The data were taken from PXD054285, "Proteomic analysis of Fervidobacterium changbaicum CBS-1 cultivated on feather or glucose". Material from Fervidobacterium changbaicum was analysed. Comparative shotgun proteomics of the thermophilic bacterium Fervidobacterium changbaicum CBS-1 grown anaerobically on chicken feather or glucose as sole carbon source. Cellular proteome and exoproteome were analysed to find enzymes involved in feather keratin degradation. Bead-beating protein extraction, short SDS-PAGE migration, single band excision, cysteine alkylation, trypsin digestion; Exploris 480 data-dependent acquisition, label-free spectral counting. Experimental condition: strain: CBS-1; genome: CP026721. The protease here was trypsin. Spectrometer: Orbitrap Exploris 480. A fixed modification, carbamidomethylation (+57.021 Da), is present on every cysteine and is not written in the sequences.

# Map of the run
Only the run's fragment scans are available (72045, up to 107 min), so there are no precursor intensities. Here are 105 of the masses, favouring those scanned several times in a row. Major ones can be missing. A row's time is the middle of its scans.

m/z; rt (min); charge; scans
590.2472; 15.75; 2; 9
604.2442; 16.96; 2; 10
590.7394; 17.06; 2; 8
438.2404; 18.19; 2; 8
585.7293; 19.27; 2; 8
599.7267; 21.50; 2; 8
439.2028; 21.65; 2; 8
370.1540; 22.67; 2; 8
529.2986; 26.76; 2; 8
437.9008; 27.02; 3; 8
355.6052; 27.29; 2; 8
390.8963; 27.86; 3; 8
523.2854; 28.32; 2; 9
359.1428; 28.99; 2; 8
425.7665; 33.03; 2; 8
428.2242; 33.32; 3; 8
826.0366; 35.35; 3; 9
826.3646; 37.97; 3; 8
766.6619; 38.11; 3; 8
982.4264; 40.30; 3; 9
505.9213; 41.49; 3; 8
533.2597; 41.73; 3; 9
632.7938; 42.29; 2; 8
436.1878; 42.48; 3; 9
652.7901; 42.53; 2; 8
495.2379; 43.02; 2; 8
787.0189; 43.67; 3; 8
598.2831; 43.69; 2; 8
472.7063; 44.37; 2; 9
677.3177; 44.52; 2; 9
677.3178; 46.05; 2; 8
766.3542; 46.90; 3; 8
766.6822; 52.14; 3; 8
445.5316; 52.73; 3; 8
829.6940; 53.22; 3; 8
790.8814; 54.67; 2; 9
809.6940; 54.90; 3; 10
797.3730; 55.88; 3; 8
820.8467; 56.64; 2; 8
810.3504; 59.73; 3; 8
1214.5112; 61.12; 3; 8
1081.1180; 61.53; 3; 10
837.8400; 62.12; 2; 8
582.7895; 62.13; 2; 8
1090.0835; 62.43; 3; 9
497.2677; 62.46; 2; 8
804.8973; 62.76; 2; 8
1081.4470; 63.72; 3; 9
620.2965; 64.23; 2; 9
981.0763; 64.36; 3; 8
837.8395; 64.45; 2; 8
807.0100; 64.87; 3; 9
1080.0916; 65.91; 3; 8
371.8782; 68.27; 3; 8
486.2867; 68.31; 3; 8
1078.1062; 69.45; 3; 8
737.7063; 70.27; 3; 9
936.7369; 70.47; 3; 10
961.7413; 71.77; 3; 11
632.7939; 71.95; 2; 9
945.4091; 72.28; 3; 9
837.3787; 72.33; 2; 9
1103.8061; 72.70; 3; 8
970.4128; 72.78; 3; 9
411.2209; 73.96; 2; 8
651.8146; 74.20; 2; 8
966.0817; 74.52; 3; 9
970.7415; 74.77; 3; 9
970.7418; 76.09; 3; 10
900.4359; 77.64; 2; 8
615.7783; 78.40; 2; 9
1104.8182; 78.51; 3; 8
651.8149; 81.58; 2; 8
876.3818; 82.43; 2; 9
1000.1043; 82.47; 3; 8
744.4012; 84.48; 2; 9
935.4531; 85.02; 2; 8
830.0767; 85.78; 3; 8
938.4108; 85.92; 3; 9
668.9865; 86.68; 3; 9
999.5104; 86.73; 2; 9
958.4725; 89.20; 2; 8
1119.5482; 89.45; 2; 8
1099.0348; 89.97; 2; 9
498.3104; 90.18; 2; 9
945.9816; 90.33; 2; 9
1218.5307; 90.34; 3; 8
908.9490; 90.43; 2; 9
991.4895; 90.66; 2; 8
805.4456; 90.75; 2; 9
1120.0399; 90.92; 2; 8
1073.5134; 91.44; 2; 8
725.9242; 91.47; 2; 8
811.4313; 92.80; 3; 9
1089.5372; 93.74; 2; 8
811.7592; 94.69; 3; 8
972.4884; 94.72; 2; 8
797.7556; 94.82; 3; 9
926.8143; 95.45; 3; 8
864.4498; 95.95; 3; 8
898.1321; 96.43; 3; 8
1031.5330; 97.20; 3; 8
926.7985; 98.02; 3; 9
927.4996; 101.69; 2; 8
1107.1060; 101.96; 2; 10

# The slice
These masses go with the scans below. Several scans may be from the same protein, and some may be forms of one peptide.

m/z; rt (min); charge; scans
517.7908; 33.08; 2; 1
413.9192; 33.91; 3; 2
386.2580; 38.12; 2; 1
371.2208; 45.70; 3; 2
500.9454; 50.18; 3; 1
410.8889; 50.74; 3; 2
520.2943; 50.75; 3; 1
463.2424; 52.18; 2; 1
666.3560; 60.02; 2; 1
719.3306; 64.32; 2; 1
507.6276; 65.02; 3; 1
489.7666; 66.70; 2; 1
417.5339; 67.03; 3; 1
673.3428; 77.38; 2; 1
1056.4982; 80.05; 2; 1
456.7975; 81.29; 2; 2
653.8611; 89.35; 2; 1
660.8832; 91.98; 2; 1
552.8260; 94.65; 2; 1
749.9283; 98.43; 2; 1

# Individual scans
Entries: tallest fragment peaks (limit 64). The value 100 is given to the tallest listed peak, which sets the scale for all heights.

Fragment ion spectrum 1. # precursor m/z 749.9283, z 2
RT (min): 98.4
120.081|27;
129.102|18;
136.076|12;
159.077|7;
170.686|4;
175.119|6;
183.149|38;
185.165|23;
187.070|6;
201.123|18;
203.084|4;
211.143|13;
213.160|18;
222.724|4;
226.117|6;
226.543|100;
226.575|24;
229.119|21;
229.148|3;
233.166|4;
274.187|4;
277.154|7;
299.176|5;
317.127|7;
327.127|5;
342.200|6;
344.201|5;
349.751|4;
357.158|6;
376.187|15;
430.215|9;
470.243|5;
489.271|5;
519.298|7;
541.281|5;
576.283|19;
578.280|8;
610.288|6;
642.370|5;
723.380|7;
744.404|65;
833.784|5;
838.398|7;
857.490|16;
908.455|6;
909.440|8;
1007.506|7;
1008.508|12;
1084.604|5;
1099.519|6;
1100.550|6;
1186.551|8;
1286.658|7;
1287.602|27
Annotation: 519.30 -> y5; 744.40 -> y7 +PQ; 857.49 -> y8 +I; 1084.60 -> y10 +NL; 213.16 -> b2 +LV; 344.20 -> b3 +M; 642.37 -> b6 +ANL; 129.10 -> y1-H2O; 185.17 -> a2; 317.13 -> int(MAN); 357.16 -> int(PQM); 430.22 -> int(MANL); 470.24 -> int(IPQM); 541.28 -> int(PQMLA)
Leading candidate: LVMANLIPQMLAGK (highly likely, 90%)
From: asparagine synthase (glutamine-hydrolyzing) (asnB, A0ABX5QTU8)

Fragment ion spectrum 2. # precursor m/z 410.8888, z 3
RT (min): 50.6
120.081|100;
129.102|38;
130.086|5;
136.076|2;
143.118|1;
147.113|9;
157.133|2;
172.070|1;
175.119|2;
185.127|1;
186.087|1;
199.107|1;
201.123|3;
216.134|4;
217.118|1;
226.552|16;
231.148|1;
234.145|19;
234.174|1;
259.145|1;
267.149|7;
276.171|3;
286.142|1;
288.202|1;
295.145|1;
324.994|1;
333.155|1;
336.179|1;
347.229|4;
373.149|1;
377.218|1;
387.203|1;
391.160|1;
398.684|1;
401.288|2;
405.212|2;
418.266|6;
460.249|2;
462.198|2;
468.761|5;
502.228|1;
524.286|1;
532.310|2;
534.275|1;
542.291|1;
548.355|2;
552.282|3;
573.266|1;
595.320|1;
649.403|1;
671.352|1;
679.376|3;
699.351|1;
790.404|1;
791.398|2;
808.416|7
Annotation: 147.11 -> y1 +K; 234.15 -> y2 +S; 347.23 -> y3 +I; 418.27 -> y4 +A; 532.31 -> y5 +N; 679.38 -> y6 +F; 808.42 -> y7 +E; 468.76 -> y8 2+ +K; 542.29 -> y9 2+ +F; 295.15 -> b2 +FF; 552.28 -> b4 +KE; 699.35 -> b5 +F; 129.10 -> y1-H2O; 130.09 -> y1-NH3; 216.13 -> y2-H2O; 217.12 -> y2-NH3; 201.12 -> y4-NH3 2+; 790.40 -> y7-H2O; 791.40 -> y7-NH3; 460.25 -> y8-NH3 2+; 534.28 -> b4-H2O; 398.68 -> b6-NH3 2+; 267.15 -> a2; 524.29 -> a4; 671.35 -> a5; 405.21 -> precursor-NH3 3+; 157.13 -> int(AI-CO); 185.13 -> int(AI); 186.09 -> int(NA); 276.17 -> int(FK); 333.16 -> int(FNA); 373.15 -> int(EFN-H2O); 391.16 -> int(EFN); 462.20 -> int(EFNA); 120.08 -> imm F
Leading candidate: FFKEFNAISK (almost certain, 99%)
From: asparagine synthase (glutamine-hydrolyzing) (asnB, A0ABX5QTU8)

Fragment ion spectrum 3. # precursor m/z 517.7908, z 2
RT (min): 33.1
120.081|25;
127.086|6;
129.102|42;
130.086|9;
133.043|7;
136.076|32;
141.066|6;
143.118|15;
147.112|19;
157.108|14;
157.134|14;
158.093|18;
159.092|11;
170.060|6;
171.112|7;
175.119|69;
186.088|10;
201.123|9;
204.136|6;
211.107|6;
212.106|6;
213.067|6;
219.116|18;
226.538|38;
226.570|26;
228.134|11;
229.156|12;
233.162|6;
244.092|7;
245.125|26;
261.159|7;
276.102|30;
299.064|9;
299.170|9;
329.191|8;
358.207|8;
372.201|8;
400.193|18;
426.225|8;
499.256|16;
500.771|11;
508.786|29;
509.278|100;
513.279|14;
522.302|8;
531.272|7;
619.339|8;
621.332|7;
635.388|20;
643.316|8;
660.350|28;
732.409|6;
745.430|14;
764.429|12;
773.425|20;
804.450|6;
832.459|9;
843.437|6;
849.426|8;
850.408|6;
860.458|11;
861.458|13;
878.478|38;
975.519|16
Annotation: 175.12 -> y1 +R; 522.30 -> y4 +FLS; 635.39 -> y5 +I; 764.43 -> y6 +E; 878.48 -> y7 +N; 400.19 -> b3 +RNE; 513.28 -> b4 +I; 660.35 -> b5 +F; 773.43 -> b6 +L; 860.46 -> b7 +S; 157.11 -> y1-H2O; 158.09 -> y1-NH3; 245.13 -> y2-NH3; 358.21 -> y3-NH3; 861.46 -> y7-NH3; 643.32 -> b5-NH3; 843.44 -> b7-NH3; 372.20 -> a3; 745.43 -> a6; 508.79 -> precursor-H2O 2+; 509.28 -> precursor-NH3 2+; 201.12 -> int(LS); 233.16 -> int(IF-CO); 244.09 -> int(NE); 261.16 -> int(IF); 120.08 -> imm F
Leading candidate: RNEIFLSR (almost certain, 99%)
From: asparagine synthase (glutamine-hydrolyzing) (asnB, A0ABX5QTU8)

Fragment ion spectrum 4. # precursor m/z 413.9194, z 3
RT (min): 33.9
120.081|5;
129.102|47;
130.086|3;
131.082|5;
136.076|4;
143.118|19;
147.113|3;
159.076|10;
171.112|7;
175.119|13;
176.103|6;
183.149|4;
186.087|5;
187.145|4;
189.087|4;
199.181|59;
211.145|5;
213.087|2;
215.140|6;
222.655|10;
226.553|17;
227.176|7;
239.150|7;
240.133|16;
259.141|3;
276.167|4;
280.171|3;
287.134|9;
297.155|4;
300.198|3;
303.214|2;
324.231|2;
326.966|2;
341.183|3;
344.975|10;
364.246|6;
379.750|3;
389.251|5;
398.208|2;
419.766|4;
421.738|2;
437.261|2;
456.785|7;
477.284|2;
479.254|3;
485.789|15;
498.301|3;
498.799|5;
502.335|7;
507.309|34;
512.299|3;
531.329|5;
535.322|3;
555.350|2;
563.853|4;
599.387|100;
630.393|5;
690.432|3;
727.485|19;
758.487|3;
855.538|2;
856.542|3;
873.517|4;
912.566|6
Annotation: 147.11 -> y1 +K; 303.21 -> y2 +R; 531.33 -> y4 +LD; 630.39 -> y5 +V; 758.49 -> y6 +K; 379.75 -> y6 2+; 873.52 -> y7 +D; 437.26 -> y7 2+; 485.79 -> y8 2+ +P; 535.32 -> y9 2+ +V; 171.11 -> b2 +GI; 129.10 -> y1-H2O; 130.09 -> y1-NH3; 143.12 -> a2
Leading candidate: GIVPDKVLDRK (highly likely, 90%)
From: asparagine synthase (glutamine-hydrolyzing) (asnB, A0ABX5QTU8)

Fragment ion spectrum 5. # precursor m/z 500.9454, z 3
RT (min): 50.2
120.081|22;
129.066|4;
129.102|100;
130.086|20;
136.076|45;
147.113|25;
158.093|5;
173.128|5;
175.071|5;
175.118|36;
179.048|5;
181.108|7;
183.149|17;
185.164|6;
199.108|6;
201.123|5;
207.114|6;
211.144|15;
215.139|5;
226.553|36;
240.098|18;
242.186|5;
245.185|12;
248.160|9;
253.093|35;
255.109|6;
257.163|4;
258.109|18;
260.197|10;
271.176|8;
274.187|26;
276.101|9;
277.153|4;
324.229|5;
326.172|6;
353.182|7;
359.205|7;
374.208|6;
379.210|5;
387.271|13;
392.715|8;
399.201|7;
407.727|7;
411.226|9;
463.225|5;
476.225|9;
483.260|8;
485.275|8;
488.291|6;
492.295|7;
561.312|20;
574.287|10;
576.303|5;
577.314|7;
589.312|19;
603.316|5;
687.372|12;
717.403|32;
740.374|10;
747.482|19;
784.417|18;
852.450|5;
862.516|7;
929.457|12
Annotation: 147.11 -> y1 +K; 248.16 -> y2 +T; 411.23 -> y3 +Y; 574.29 -> y4 +Y; 687.37 -> y5 +L; 784.42 -> y6 +P; 392.72 -> y6 2+; 476.23 -> b4; 589.31 -> b5 +I; 717.40 -> b6 +K; 359.21 -> b6 2+; 407.73 -> b7 2+ +P; 129.10 -> y1-H2O; 130.09 -> y1-NH3; 255.11 -> b2-NH3; 561.31 -> a5; 374.21 -> int(PLY); 120.08 -> imm F; 136.08 -> imm Y
Leading candidate: DRFGIKPLYYTK (almost certain, 99%)
From: asparagine synthase (glutamine-hydrolyzing) (asnB, A0ABX5QTU8)

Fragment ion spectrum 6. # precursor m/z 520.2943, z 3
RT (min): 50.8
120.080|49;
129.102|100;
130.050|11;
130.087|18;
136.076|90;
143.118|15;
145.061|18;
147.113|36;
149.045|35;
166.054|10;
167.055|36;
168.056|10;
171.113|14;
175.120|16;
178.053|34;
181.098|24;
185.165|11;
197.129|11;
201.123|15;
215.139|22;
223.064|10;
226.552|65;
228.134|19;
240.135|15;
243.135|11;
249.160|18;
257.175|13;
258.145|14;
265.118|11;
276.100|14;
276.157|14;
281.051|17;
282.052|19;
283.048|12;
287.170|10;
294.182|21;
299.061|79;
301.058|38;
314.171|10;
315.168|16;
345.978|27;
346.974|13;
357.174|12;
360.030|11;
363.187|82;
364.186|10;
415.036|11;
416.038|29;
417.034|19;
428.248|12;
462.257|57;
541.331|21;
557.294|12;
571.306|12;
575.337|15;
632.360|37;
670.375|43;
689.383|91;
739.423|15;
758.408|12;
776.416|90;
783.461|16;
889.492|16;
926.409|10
Annotation: 147.11 -> y1 +K; 276.16 -> y2 +E; 363.19 -> y3 +S; 462.26 -> y4 +V; 575.34 -> y5 +L; 632.36 -> y6 +G; 689.38 -> y7 +G; 776.42 -> y8 +S; 889.49 -> y9 +L; 428.25 -> b4; 541.33 -> b5 +I; 670.38 -> b6 +E; 783.46 -> b7 +L; 129.10 -> y1-H2O; 130.09 -> y1-NH3; 258.15 -> y2-H2O; 758.41 -> y8-H2O; 228.13 -> int(GGL); 314.17 -> int(EAI); 315.17 -> int(LSGG)
Leading candidate: VKEAIELSGGLVSEK (almost certain, 99%)
From: asparagine synthase (glutamine-hydrolyzing) (asnB, A0ABX5QTU8)

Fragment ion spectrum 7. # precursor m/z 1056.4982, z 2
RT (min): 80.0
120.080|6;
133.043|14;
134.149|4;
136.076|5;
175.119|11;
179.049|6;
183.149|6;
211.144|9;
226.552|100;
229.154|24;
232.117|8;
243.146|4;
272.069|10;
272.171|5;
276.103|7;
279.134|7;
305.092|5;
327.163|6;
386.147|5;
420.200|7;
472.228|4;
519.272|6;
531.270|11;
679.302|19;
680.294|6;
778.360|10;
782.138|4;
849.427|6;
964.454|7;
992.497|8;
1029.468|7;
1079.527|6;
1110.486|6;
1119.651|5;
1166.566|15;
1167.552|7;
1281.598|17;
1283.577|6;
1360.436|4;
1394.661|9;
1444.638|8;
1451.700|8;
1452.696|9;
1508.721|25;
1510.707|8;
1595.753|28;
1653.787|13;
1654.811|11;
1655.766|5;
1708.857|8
Annotation: 175.12 -> y1 +R; 420.20 -> y3 +MN; 519.27 -> y4 +V; 679.30 -> y5 +C; 778.36 -> y6 +V; 992.50 -> y8 +TL; 1079.53 -> y9 +S; 1166.57 -> y10 +S; 1281.60 -> y11 +D; 1394.66 -> y12 +L; 1451.70 -> y13 +G; 1508.72 -> y14 +G; 1595.75 -> y15 +S; 1708.86 -> y16 +L; 386.15 -> b4-H2O; 305.09 -> int(GSC); 133.04 -> imm C(cam); 1452.70 -> y13 isotope
Leading candidate: VGSCLSGGLDSSTLVCVMNR (almost certain, 99%)
From: asparagine synthase (glutamine-hydrolyzing) (asnB, A0ABX5QTU8)

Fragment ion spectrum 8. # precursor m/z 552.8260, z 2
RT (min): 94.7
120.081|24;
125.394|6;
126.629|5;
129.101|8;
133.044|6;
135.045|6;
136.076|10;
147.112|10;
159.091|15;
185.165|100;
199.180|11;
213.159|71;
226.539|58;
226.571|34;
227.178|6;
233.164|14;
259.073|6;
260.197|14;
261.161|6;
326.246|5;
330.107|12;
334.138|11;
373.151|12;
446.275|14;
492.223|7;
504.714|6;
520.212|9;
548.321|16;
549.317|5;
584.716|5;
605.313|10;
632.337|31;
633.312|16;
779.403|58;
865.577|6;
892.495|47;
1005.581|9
Annotation: 147.11 -> y1 +K; 260.20 -> y2 +I; 446.28 -> y3 +W; 632.34 -> y5 +GE; 779.40 -> y6 +F; 892.50 -> y7 +I; 1005.58 -> y8 +L; 213.16 -> b2 +VL; 326.25 -> b3 +I; 129.10 -> y1-H2O; 185.17 -> a2; 233.16 -> int(IF-CO); 261.16 -> int(IF); 334.14 -> int(FGE); 373.15 -> int(GEW); 120.08 -> imm F; 159.09 -> imm W
Leading candidate: VLIFGEWIK (almost certain, 99%)
From: asparagine synthase (glutamine-hydrolyzing) (asnB, A0ABX5QTU8)

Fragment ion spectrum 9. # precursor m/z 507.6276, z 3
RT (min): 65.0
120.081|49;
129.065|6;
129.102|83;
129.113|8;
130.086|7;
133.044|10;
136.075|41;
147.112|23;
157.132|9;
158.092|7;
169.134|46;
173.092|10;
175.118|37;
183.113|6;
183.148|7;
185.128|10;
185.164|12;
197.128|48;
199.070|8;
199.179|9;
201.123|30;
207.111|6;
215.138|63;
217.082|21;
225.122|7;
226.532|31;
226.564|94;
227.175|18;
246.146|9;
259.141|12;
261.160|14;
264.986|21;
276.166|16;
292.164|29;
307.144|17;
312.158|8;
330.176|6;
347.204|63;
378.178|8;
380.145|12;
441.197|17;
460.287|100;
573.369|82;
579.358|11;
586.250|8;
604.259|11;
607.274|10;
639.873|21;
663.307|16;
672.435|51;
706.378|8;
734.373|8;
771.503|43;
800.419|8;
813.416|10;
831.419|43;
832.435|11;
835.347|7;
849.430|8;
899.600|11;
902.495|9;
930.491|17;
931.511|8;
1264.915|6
Annotation: 175.12 -> y1 +R; 276.17 -> y2 +T; 347.20 -> y3 +A; 460.29 -> y4 +L; 573.37 -> y5 +I; 672.44 -> y6 +V; 771.50 -> y7 +V; 899.60 -> y8 +K; 639.87 -> y11 2+ +SEY; 849.43 -> b7; 158.09 -> y1-NH3; 259.14 -> y2-NH3; 330.18 -> y3-NH3; 225.12 -> b2-H2O; 312.16 -> b3-H2O; 441.20 -> b4-H2O; 604.26 -> b5-H2O; 831.42 -> b7-H2O; 930.49 -> b8-H2O; 215.14 -> a2; 157.13 -> int(LA-CO); 173.09 -> int(AT); 183.11 -> int(LS-H2O); 185.13 -> int(LA); 199.07 -> int(SE-H2O); 199.18 -> int(IL-CO); 201.12 -> int(LS); 217.08 -> int(SE); 227.18 -> int(IL); 292.16 -> int(YK); 380.15 -> int(SEY); 129.11 -> imm R; 136.08 -> imm Y
Leading candidate: ELSEYKVVILATR (almost certain, 99%)
From: ABC transporter ATP-binding protein (CBS1_02920, A0ABX5QQQ9)

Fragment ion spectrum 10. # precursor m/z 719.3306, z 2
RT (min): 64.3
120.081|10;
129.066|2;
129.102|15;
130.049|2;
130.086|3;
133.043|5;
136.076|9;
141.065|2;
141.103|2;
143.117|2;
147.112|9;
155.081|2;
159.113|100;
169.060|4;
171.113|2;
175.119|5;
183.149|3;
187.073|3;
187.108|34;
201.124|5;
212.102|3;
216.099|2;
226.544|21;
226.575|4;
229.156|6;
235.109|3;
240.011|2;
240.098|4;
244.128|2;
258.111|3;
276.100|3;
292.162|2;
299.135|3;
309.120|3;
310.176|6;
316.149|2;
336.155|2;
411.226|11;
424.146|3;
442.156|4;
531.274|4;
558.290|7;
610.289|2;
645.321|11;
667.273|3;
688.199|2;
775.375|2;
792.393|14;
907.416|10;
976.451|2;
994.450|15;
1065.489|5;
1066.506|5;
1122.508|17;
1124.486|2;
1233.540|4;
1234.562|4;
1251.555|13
Annotation: 147.11 -> y1 +K; 310.18 -> y2 +Y; 411.23 -> y3 +T; 558.29 -> y4 +F; 645.32 -> y5 +S; 792.39 -> y6 +F; 907.42 -> y7 +D; 994.45 -> y8 +S; 1065.49 -> y9 +A; 1122.51 -> y10 +G; 1251.56 -> y11 +E; 187.11 -> b2 +SV; 316.15 -> b3 +E; 129.10 -> y1-H2O; 130.09 -> y1-NH3; 976.45 -> y8-H2O; 1233.54 -> y11-H2O; 159.11 -> a2; 129.07 -> int(GA); 169.06 -> int(EG-H2O); 187.07 -> int(EG); 216.10 -> int(GAS); 235.11 -> int(FS); 336.16 -> int(SFT); 120.08 -> imm F; 136.08 -> imm Y
Leading candidate: SVEGASDFSFTYK (almost certain, 99%)
From: asparagine synthase (glutamine-hydrolyzing) (asnB, A0ABX5QTU8)

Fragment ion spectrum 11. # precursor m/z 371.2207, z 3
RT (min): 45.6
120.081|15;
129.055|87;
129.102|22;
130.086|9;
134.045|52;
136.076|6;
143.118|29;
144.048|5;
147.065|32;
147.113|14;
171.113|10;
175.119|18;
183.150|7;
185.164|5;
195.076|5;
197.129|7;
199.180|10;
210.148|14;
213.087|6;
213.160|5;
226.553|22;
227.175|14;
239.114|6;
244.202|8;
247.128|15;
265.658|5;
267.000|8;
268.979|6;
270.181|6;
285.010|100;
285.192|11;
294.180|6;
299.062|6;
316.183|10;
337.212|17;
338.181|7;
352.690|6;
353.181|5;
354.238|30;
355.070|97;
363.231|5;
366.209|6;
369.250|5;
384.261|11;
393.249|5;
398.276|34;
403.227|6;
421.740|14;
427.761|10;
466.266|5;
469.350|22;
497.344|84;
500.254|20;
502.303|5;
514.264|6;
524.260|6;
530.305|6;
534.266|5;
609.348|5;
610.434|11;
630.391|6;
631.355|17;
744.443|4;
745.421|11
Relative to scan 4, this peptide measures about 128.10 Da lighter. Shared peaks include that scan's b2. Shifted by that mass: that scan's y2 to 175.12 (y1 here), y4 to 403.23 (y3 here), y5 to 502.30 (y4 here), y6 to 630.39 (y5 here), y7 to 745.42 (y6 here).
Annotation: 175.12 -> y1 +R; 403.23 -> y3 +LD; 502.30 -> y4 +V; 630.39 -> y5 +K; 745.42 -> y6 +D; 421.74 -> y7 2+ +P; 171.11 -> b2 +GI; 270.18 -> b3 +V; 143.12 -> a2
Leading candidate: GIVPDKVLDR (highly likely, 90%)
From: asparagine synthase (glutamine-hydrolyzing) (asnB, A0ABX5QTU8)
Further peaks fit a co-eluting peptide: QELITHVFK [z=3] - 147.11 -> y1; 294.18 -> y2; 393.25 -> y3; 530.31 -> y4; 631.36 -> y5; 744.44 -> y6

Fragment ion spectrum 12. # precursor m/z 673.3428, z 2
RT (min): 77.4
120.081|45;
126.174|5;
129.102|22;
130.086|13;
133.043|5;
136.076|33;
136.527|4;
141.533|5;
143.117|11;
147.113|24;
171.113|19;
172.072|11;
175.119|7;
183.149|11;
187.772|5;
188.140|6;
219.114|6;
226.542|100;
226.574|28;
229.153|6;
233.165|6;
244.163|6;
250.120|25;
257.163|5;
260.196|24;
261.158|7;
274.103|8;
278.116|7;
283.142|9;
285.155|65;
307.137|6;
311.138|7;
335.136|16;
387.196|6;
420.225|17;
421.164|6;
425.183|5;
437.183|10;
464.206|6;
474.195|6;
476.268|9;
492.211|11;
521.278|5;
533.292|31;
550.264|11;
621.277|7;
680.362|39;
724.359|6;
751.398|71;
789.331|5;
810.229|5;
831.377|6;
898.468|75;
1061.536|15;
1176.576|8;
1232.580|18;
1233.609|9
Annotation: 147.11 -> y1 +K; 260.20 -> y2 +I; 476.27 -> y4 +SE; 533.29 -> y5 +G; 680.36 -> y6 +F; 751.40 -> y7 +A; 898.47 -> y8 +F; 1061.54 -> y9 +Y; 171.11 -> b2 +LG; 285.16 -> b3 +N; 129.10 -> y1-H2O; 130.09 -> y1-NH3; 143.12 -> a2; 257.16 -> a3; 172.07 -> int(GN); 219.11 -> int(FA); 250.12 -> int(NY-CO); 274.10 -> int(GSE); 278.12 -> int(NY); 283.14 -> int(YF-CO); 311.14 -> int(YF); 335.14 -> int(GNY); 425.18 -> int(NYF); 120.08 -> imm F; 136.08 -> imm Y
Leading candidate: LGNYFAFGSEIK (almost certain, 99%)
From: asparagine synthase (glutamine-hydrolyzing) (asnB, A0ABX5QTU8)

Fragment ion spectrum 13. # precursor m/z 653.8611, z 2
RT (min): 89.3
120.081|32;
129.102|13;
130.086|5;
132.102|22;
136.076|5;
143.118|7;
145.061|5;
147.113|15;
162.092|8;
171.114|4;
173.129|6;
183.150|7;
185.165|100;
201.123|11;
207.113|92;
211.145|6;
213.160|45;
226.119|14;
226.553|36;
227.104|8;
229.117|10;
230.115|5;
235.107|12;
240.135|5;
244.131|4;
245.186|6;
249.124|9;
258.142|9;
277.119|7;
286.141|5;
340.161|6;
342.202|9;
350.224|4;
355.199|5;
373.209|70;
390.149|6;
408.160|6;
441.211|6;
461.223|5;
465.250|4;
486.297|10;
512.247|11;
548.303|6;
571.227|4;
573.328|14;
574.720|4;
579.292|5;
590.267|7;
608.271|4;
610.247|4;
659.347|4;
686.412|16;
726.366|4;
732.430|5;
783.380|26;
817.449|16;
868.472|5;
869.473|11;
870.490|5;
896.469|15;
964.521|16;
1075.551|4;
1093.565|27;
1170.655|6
Annotation: 147.11 -> y1 +K; 373.21 -> y3 +PE; 486.30 -> y4 +L; 573.33 -> y5 +S; 686.41 -> y6 +L; 817.45 -> y7 +M; 964.52 -> y8 +F; 1093.57 -> y9 +E; 213.16 -> b2 +LV; 342.20 -> b3 +E; 129.10 -> y1-H2O; 130.09 -> y1-NH3; 258.14 -> y2-H2O; 355.20 -> y3-H2O; 1075.55 -> y9-H2O; 185.17 -> a2; 173.13 -> int(LS-CO); 183.15 -> int(LP-CO); 201.12 -> int(LS); 211.15 -> int(LP); 227.10 -> int(PE); 229.12 -> int(VE); 249.12 -> int(EF-CO); 277.12 -> int(EF); 390.15 -> int(EFM-H2O); 408.16 -> int(EFM); 120.08 -> imm F
Leading candidate: LVEFMLSLPEK at M+1 (almost certain, 99%)
From: asparagine synthase (glutamine-hydrolyzing) (asnB, A0ABX5QTU8)

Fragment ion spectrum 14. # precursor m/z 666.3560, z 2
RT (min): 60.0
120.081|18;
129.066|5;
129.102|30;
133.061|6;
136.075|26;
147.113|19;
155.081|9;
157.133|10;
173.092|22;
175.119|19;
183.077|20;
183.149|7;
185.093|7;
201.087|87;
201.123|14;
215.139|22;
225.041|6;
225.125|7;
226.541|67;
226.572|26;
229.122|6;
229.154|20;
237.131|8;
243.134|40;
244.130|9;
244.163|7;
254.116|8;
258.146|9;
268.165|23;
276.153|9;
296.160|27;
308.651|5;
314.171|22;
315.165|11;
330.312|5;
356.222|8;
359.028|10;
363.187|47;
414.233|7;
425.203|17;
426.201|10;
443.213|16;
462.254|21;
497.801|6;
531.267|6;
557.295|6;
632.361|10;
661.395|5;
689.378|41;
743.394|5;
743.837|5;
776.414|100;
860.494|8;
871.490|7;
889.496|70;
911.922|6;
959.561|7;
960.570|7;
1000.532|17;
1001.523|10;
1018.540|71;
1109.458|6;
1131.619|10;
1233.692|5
Compared with scan 6, this peptide measures about 227.16 Da lighter. The peaks in common include that scan's y1, y2, y3, y4, y6, y7, y8 and y9. Moved by the same mass: that scan's b4 to 201.09 (b2 here), b5 to 314.17 (b3 here), b6 to 443.21 (b4 here).
Annotation: 147.11 -> y1 +K; 276.15 -> y2 +E; 363.19 -> y3 +S; 462.25 -> y4 +V; 632.36 -> y6 +GL; 689.38 -> y7 +G; 776.41 -> y8 +S; 889.50 -> y9 +L; 1018.54 -> y10 +E; 1131.62 -> y11 +I; 201.09 -> b2 +EA; 314.17 -> b3 +I; 443.21 -> b4 +E; 129.10 -> y1-H2O; 258.15 -> y2-H2O; 871.49 -> y9-H2O; 1000.53 -> y10-H2O; 183.08 -> b2-H2O; 296.16 -> b3-H2O; 425.20 -> b4-H2O; 173.09 -> a2; 201.12 -> int(LS); 215.14 -> int(IE-CO); 225.13 -> int(IE-H2O); 243.13 -> int(IE); 315.17 -> int(LSGG)
Leading candidate: EAIELSGGLVSEK (almost certain, 99%)
From: asparagine synthase (glutamine-hydrolyzing) (asnB, A0ABX5QTU8)

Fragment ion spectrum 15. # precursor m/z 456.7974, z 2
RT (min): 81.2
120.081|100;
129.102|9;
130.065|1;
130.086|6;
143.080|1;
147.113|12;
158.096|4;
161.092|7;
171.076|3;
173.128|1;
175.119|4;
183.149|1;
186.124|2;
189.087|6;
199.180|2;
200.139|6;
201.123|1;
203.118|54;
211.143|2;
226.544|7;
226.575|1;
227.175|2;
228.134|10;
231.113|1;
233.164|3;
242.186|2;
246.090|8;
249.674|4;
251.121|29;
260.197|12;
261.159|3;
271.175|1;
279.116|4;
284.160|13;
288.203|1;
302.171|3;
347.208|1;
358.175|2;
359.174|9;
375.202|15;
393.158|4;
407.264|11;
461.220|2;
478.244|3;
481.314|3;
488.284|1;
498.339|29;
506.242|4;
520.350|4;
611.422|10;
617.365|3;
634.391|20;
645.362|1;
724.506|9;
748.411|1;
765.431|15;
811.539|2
Annotation: 175.12 -> y1 +R; 288.20 -> y2 +L; 498.34 -> y4 +PL; 249.67 -> y4 2+; 611.42 -> y5 +L; 724.51 -> y6 +L; 811.54 -> y7 +S; 189.09 -> b2 +TS; 302.17 -> b3 +L; 271.18 -> y2-NH3; 481.31 -> y4-NH3; 171.08 -> b2-H2O; 284.16 -> b3-H2O; 161.09 -> a2
Leading candidate: TSLLPLLR (almost certain, 99%)
From: asparagine synthase (glutamine-hydrolyzing) (asnB, A0ABX5QTU8)
Further peaks fit a co-eluting peptide: FMNLFLK [z=2] - 147.11 -> y1; 260.20 -> y2; 279.12 -> b2; 393.16 -> b3; 407.26 -> y3; 506.24 -> b4; 520.35 -> y4; 634.39 -> y5; 765.43 -> y6

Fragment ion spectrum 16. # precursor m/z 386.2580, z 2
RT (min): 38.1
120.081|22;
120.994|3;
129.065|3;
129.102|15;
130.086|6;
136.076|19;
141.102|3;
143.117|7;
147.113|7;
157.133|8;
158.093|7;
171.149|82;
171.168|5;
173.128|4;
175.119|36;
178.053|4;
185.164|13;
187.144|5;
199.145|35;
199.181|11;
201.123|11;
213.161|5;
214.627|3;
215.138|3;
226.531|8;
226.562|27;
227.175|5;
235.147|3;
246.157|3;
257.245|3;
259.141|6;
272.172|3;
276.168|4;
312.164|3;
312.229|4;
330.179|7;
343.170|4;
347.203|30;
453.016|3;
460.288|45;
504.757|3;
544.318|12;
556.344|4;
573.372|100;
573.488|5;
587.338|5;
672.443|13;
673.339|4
Compared with scan 9, the neutral mass is about 749.36 Da lighter. The peaks in common include scan 9's y1, y2, y3, y4, y5 and y6.
Annotation: 175.12 -> y1 +R; 276.17 -> y2 +T; 347.20 -> y3 +A; 460.29 -> y4 +L; 573.37 -> y5 +I; 672.44 -> y6 +V; 199.15 -> b2 +VV; 312.23 -> b3 +I; 158.09 -> y1-NH3; 259.14 -> y2-NH3; 330.18 -> y3-NH3; 556.34 -> y5-NH3; 171.15 -> a2; 185.16 -> int(VI-CO); 199.18 -> int(IL-CO); 213.16 -> int(VI); 227.18 -> int(IL)
Leading candidate: VVILATR (almost certain, 99%)
From: ABC transporter ATP-binding protein (CBS1_02920, A0ABX5QQQ9)

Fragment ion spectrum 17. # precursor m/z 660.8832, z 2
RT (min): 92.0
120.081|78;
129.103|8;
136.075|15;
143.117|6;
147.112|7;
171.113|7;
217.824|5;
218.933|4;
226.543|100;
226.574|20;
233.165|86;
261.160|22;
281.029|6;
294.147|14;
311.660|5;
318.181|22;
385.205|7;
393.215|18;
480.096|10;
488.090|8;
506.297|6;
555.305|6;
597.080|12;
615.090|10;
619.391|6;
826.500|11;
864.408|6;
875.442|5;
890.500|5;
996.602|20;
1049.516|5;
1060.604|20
Annotation: 147.11 -> y1 +K; 294.15 -> y2 +M[Oxidation]; 393.22 -> y3 +V; 506.30 -> y4 +I; 890.50 -> y8; 1060.60 -> y10 +GL; 261.16 -> b2 +FI; 318.18 -> b3 +G; 129.10 -> y1-H2O; 826.50 -> y8-CH4SO; 996.60 -> y10-CH4SO; 233.17 -> a2; 143.12 -> int(IG-CO); 171.11 -> int(IG); 385.21 -> int(LGDV); 120.08 -> imm F
Leading candidate: FIGLGDVLIVM[Oxidation]K (almost certain, 99%)
From: ABC transporter ATP-binding protein (CBS1_02920, A0ABX5QQQ9)

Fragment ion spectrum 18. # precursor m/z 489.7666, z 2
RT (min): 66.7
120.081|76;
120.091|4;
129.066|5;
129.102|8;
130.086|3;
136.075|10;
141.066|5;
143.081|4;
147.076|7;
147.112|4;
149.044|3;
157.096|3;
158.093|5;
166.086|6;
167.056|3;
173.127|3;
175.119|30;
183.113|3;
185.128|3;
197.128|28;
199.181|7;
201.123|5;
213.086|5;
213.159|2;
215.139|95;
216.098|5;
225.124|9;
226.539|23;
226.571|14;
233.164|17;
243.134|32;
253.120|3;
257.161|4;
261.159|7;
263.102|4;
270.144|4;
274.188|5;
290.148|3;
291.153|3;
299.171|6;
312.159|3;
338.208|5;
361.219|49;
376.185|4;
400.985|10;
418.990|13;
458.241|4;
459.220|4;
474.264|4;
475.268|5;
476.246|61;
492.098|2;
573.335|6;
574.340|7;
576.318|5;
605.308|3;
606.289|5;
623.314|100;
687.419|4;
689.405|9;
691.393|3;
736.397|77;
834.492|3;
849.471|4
Annotation: 175.12 -> y1 +R; 274.19 -> y2 +V; 361.22 -> y3 +S; 476.25 -> y4 +D; 623.31 -> y5 +F; 312.16 -> y5 2+; 736.40 -> y6 +L; 243.13 -> b2 +EL; 158.09 -> y1-NH3; 257.16 -> y2-NH3; 459.22 -> y4-NH3; 605.31 -> y5-H2O; 606.29 -> y5-NH3; 225.12 -> b2-H2O; 338.21 -> b3-H2O; 215.14 -> a2; 233.16 -> int(LF-CO); 261.16 -> int(LF); 263.10 -> int(FD); 376.19 -> int(LFD); 120.08 -> imm F
Leading candidate: ELLFDSVR (almost certain, 99%)
From: asparagine synthase (glutamine-hydrolyzing) (asnB, A0ABX5QTU8)

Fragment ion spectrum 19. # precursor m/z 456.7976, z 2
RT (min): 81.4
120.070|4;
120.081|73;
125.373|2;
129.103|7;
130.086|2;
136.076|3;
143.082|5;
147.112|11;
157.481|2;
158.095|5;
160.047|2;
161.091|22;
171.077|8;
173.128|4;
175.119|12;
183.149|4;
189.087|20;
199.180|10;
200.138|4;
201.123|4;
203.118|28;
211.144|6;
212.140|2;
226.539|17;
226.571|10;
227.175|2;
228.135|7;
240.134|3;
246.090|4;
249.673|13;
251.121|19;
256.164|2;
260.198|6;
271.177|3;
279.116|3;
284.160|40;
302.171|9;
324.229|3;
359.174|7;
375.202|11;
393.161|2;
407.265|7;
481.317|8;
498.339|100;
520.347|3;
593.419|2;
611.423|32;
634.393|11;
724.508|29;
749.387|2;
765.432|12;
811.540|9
Same precursor as scan 15 and at about the same time. The peaks in common include scan 15's b2, b3, y1, y4, y4 2+, y5, y6 and y7.
Annotation: 175.12 -> y1 +R; 498.34 -> y4 +PLL; 249.67 -> y4 2+; 611.42 -> y5 +L; 724.51 -> y6 +L; 811.54 -> y7 +S; 189.09 -> b2 +TS; 302.17 -> b3 +L; 158.10 -> y1-NH3; 271.18 -> y2-NH3; 481.32 -> y4-NH3; 171.08 -> b2-H2O; 284.16 -> b3-H2O; 161.09 -> a2; 173.13 -> int(SL-CO); 183.15 -> int(LP-CO); 199.18 -> int(LL-CO); 201.12 -> int(SL); 211.14 -> int(LP); 227.18 -> int(LL); 324.23 -> int(LLP)
Leading candidate: TSLLPLLR (almost certain, 99%)
From: asparagine synthase (glutamine-hydrolyzing) (asnB, A0ABX5QTU8)
Further peaks fit a co-eluting peptide: FMNLFLK [z=2] - 147.11 -> y1; 260.20 -> y2; 279.12 -> b2; 393.16 -> b3; 407.27 -> y3; 520.35 -> y4; 634.39 -> y5; 765.43 -> y6

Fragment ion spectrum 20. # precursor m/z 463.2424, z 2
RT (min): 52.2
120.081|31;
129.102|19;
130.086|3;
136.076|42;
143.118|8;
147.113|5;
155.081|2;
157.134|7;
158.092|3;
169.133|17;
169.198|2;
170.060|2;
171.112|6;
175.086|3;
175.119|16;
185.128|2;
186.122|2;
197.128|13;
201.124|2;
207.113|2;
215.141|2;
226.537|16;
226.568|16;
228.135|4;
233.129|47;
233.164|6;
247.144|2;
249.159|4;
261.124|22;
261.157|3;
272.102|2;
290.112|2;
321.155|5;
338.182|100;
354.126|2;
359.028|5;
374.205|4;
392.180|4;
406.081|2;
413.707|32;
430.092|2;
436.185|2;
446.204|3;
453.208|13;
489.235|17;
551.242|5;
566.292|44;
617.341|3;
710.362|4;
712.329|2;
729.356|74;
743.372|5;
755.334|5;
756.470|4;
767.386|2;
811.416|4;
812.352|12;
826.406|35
Annotation: 175.12 -> y1 +R; 338.18 -> y2 +Y; 453.21 -> y3 +D; 566.29 -> y4 +L; 729.36 -> y5 +Y; 826.41 -> y6 +P; 413.71 -> y6 2+; 197.13 -> b2 +VP; 158.09 -> y1-NH3; 321.16 -> y2-NH3; 436.19 -> y3-NH3; 712.33 -> y5-NH3; 169.13 -> a2; 233.13 -> int(PY-CO); 261.12 -> int(PY); 374.21 -> int(PYL); 392.18 -> int(YLD); 489.24 -> int(PYLD); 136.08 -> imm Y
Leading candidate: VPYLDYR (almost certain, 99%)
From: asparagine synthase (glutamine-hydrolyzing) (asnB, A0ABX5QTU8)

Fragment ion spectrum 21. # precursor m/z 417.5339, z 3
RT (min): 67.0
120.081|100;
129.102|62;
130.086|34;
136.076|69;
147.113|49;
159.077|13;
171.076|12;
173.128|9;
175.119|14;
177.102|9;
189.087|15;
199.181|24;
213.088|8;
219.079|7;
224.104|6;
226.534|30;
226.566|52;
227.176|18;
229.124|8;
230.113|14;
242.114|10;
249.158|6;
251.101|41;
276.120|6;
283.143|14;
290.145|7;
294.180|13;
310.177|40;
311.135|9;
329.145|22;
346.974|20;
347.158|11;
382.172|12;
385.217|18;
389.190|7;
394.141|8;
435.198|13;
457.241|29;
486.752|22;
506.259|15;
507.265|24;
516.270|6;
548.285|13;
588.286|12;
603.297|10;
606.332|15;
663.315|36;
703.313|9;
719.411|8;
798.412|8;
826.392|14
Annotation: 147.11 -> y1 +K; 310.18 -> y2 +Y; 457.24 -> y3 +F; 229.12 -> y3 2+; 588.29 -> y4 +M; 703.31 -> y5 +D; 486.75 -> y7 2+ +RI; 435.20 -> b3 +DYR; 548.29 -> b4 +I; 663.32 -> b5 +D; 129.10 -> y1-H2O; 130.09 -> y1-NH3; 251.10 -> a2; 385.22 -> int(RID); 394.14 -> int(DMF); 120.08 -> imm F; 136.08 -> imm Y
Leading candidate: DYRIDMFYK (almost certain, 99%)
From: asparagine synthase (glutamine-hydrolyzing) (asnB, A0ABX5QTU8)

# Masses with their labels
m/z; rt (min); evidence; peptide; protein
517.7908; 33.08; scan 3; RNEIFLSR; asnB
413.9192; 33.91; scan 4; GIVPDKVLDRK; asnB
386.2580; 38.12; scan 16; VVILATR; ABC transporter ATP-binding protein (A0ABX5QQQ9)
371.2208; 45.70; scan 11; GIVPDKVLDR; asnB
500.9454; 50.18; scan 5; DRFGIKPLYYTK; asnB
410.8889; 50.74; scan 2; FFKEFNAISK; asnB
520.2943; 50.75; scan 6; VKEAIELSGGLVSEK; asnB
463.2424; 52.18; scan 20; VPYLDYR; asnB
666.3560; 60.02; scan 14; EAIELSGGLVSEK; asnB
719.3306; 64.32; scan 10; SVEGASDFSFTYK; asnB
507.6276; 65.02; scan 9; ELSEYKVVILATR; ABC transporter ATP-binding protein (A0ABX5QQQ9)
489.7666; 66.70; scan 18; ELLFDSVR; asnB
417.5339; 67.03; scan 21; DYRIDMFYK; asnB
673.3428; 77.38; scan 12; LGNYFAFGSEIK; asnB
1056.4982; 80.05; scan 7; VGSCLSGGLDSSTLVCVMNR; asnB
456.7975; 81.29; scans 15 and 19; TSLLPLLR; asnB
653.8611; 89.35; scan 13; LVEFMLSLPEK at M+1; asnB
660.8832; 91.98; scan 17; FIGLGDVLIVM[Oxidation]K; ABC transporter ATP-binding protein (A0ABX5QQQ9)
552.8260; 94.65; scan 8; VLIFGEWIK; asnB
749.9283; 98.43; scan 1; LVMANLIPQMLAGK; asnB

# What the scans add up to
- Scans 1, 2, 3, 4, 5, 6, 7, 8, 10, 11, 12, 13, 14, 15, 18, 19, 20 and 21: 17 peptides of asparagine synthase (glutamine-hydrolyzing) (asnB, A0ABX5QTU8). These scans cover residues 134-165, 248-255, 264-283, 401-410, 421-434, 447-459, 463-479, 494-511, 529-539, 563-577 and 599-607 of its 613 residues.
- Scans 9, 16 and 17: 3 peptides of ABC transporter ATP-binding protein (CBS1_02920, A0ABX5QQQ9). These scans cover residues 197-209 and 214-225 of its 242 residues.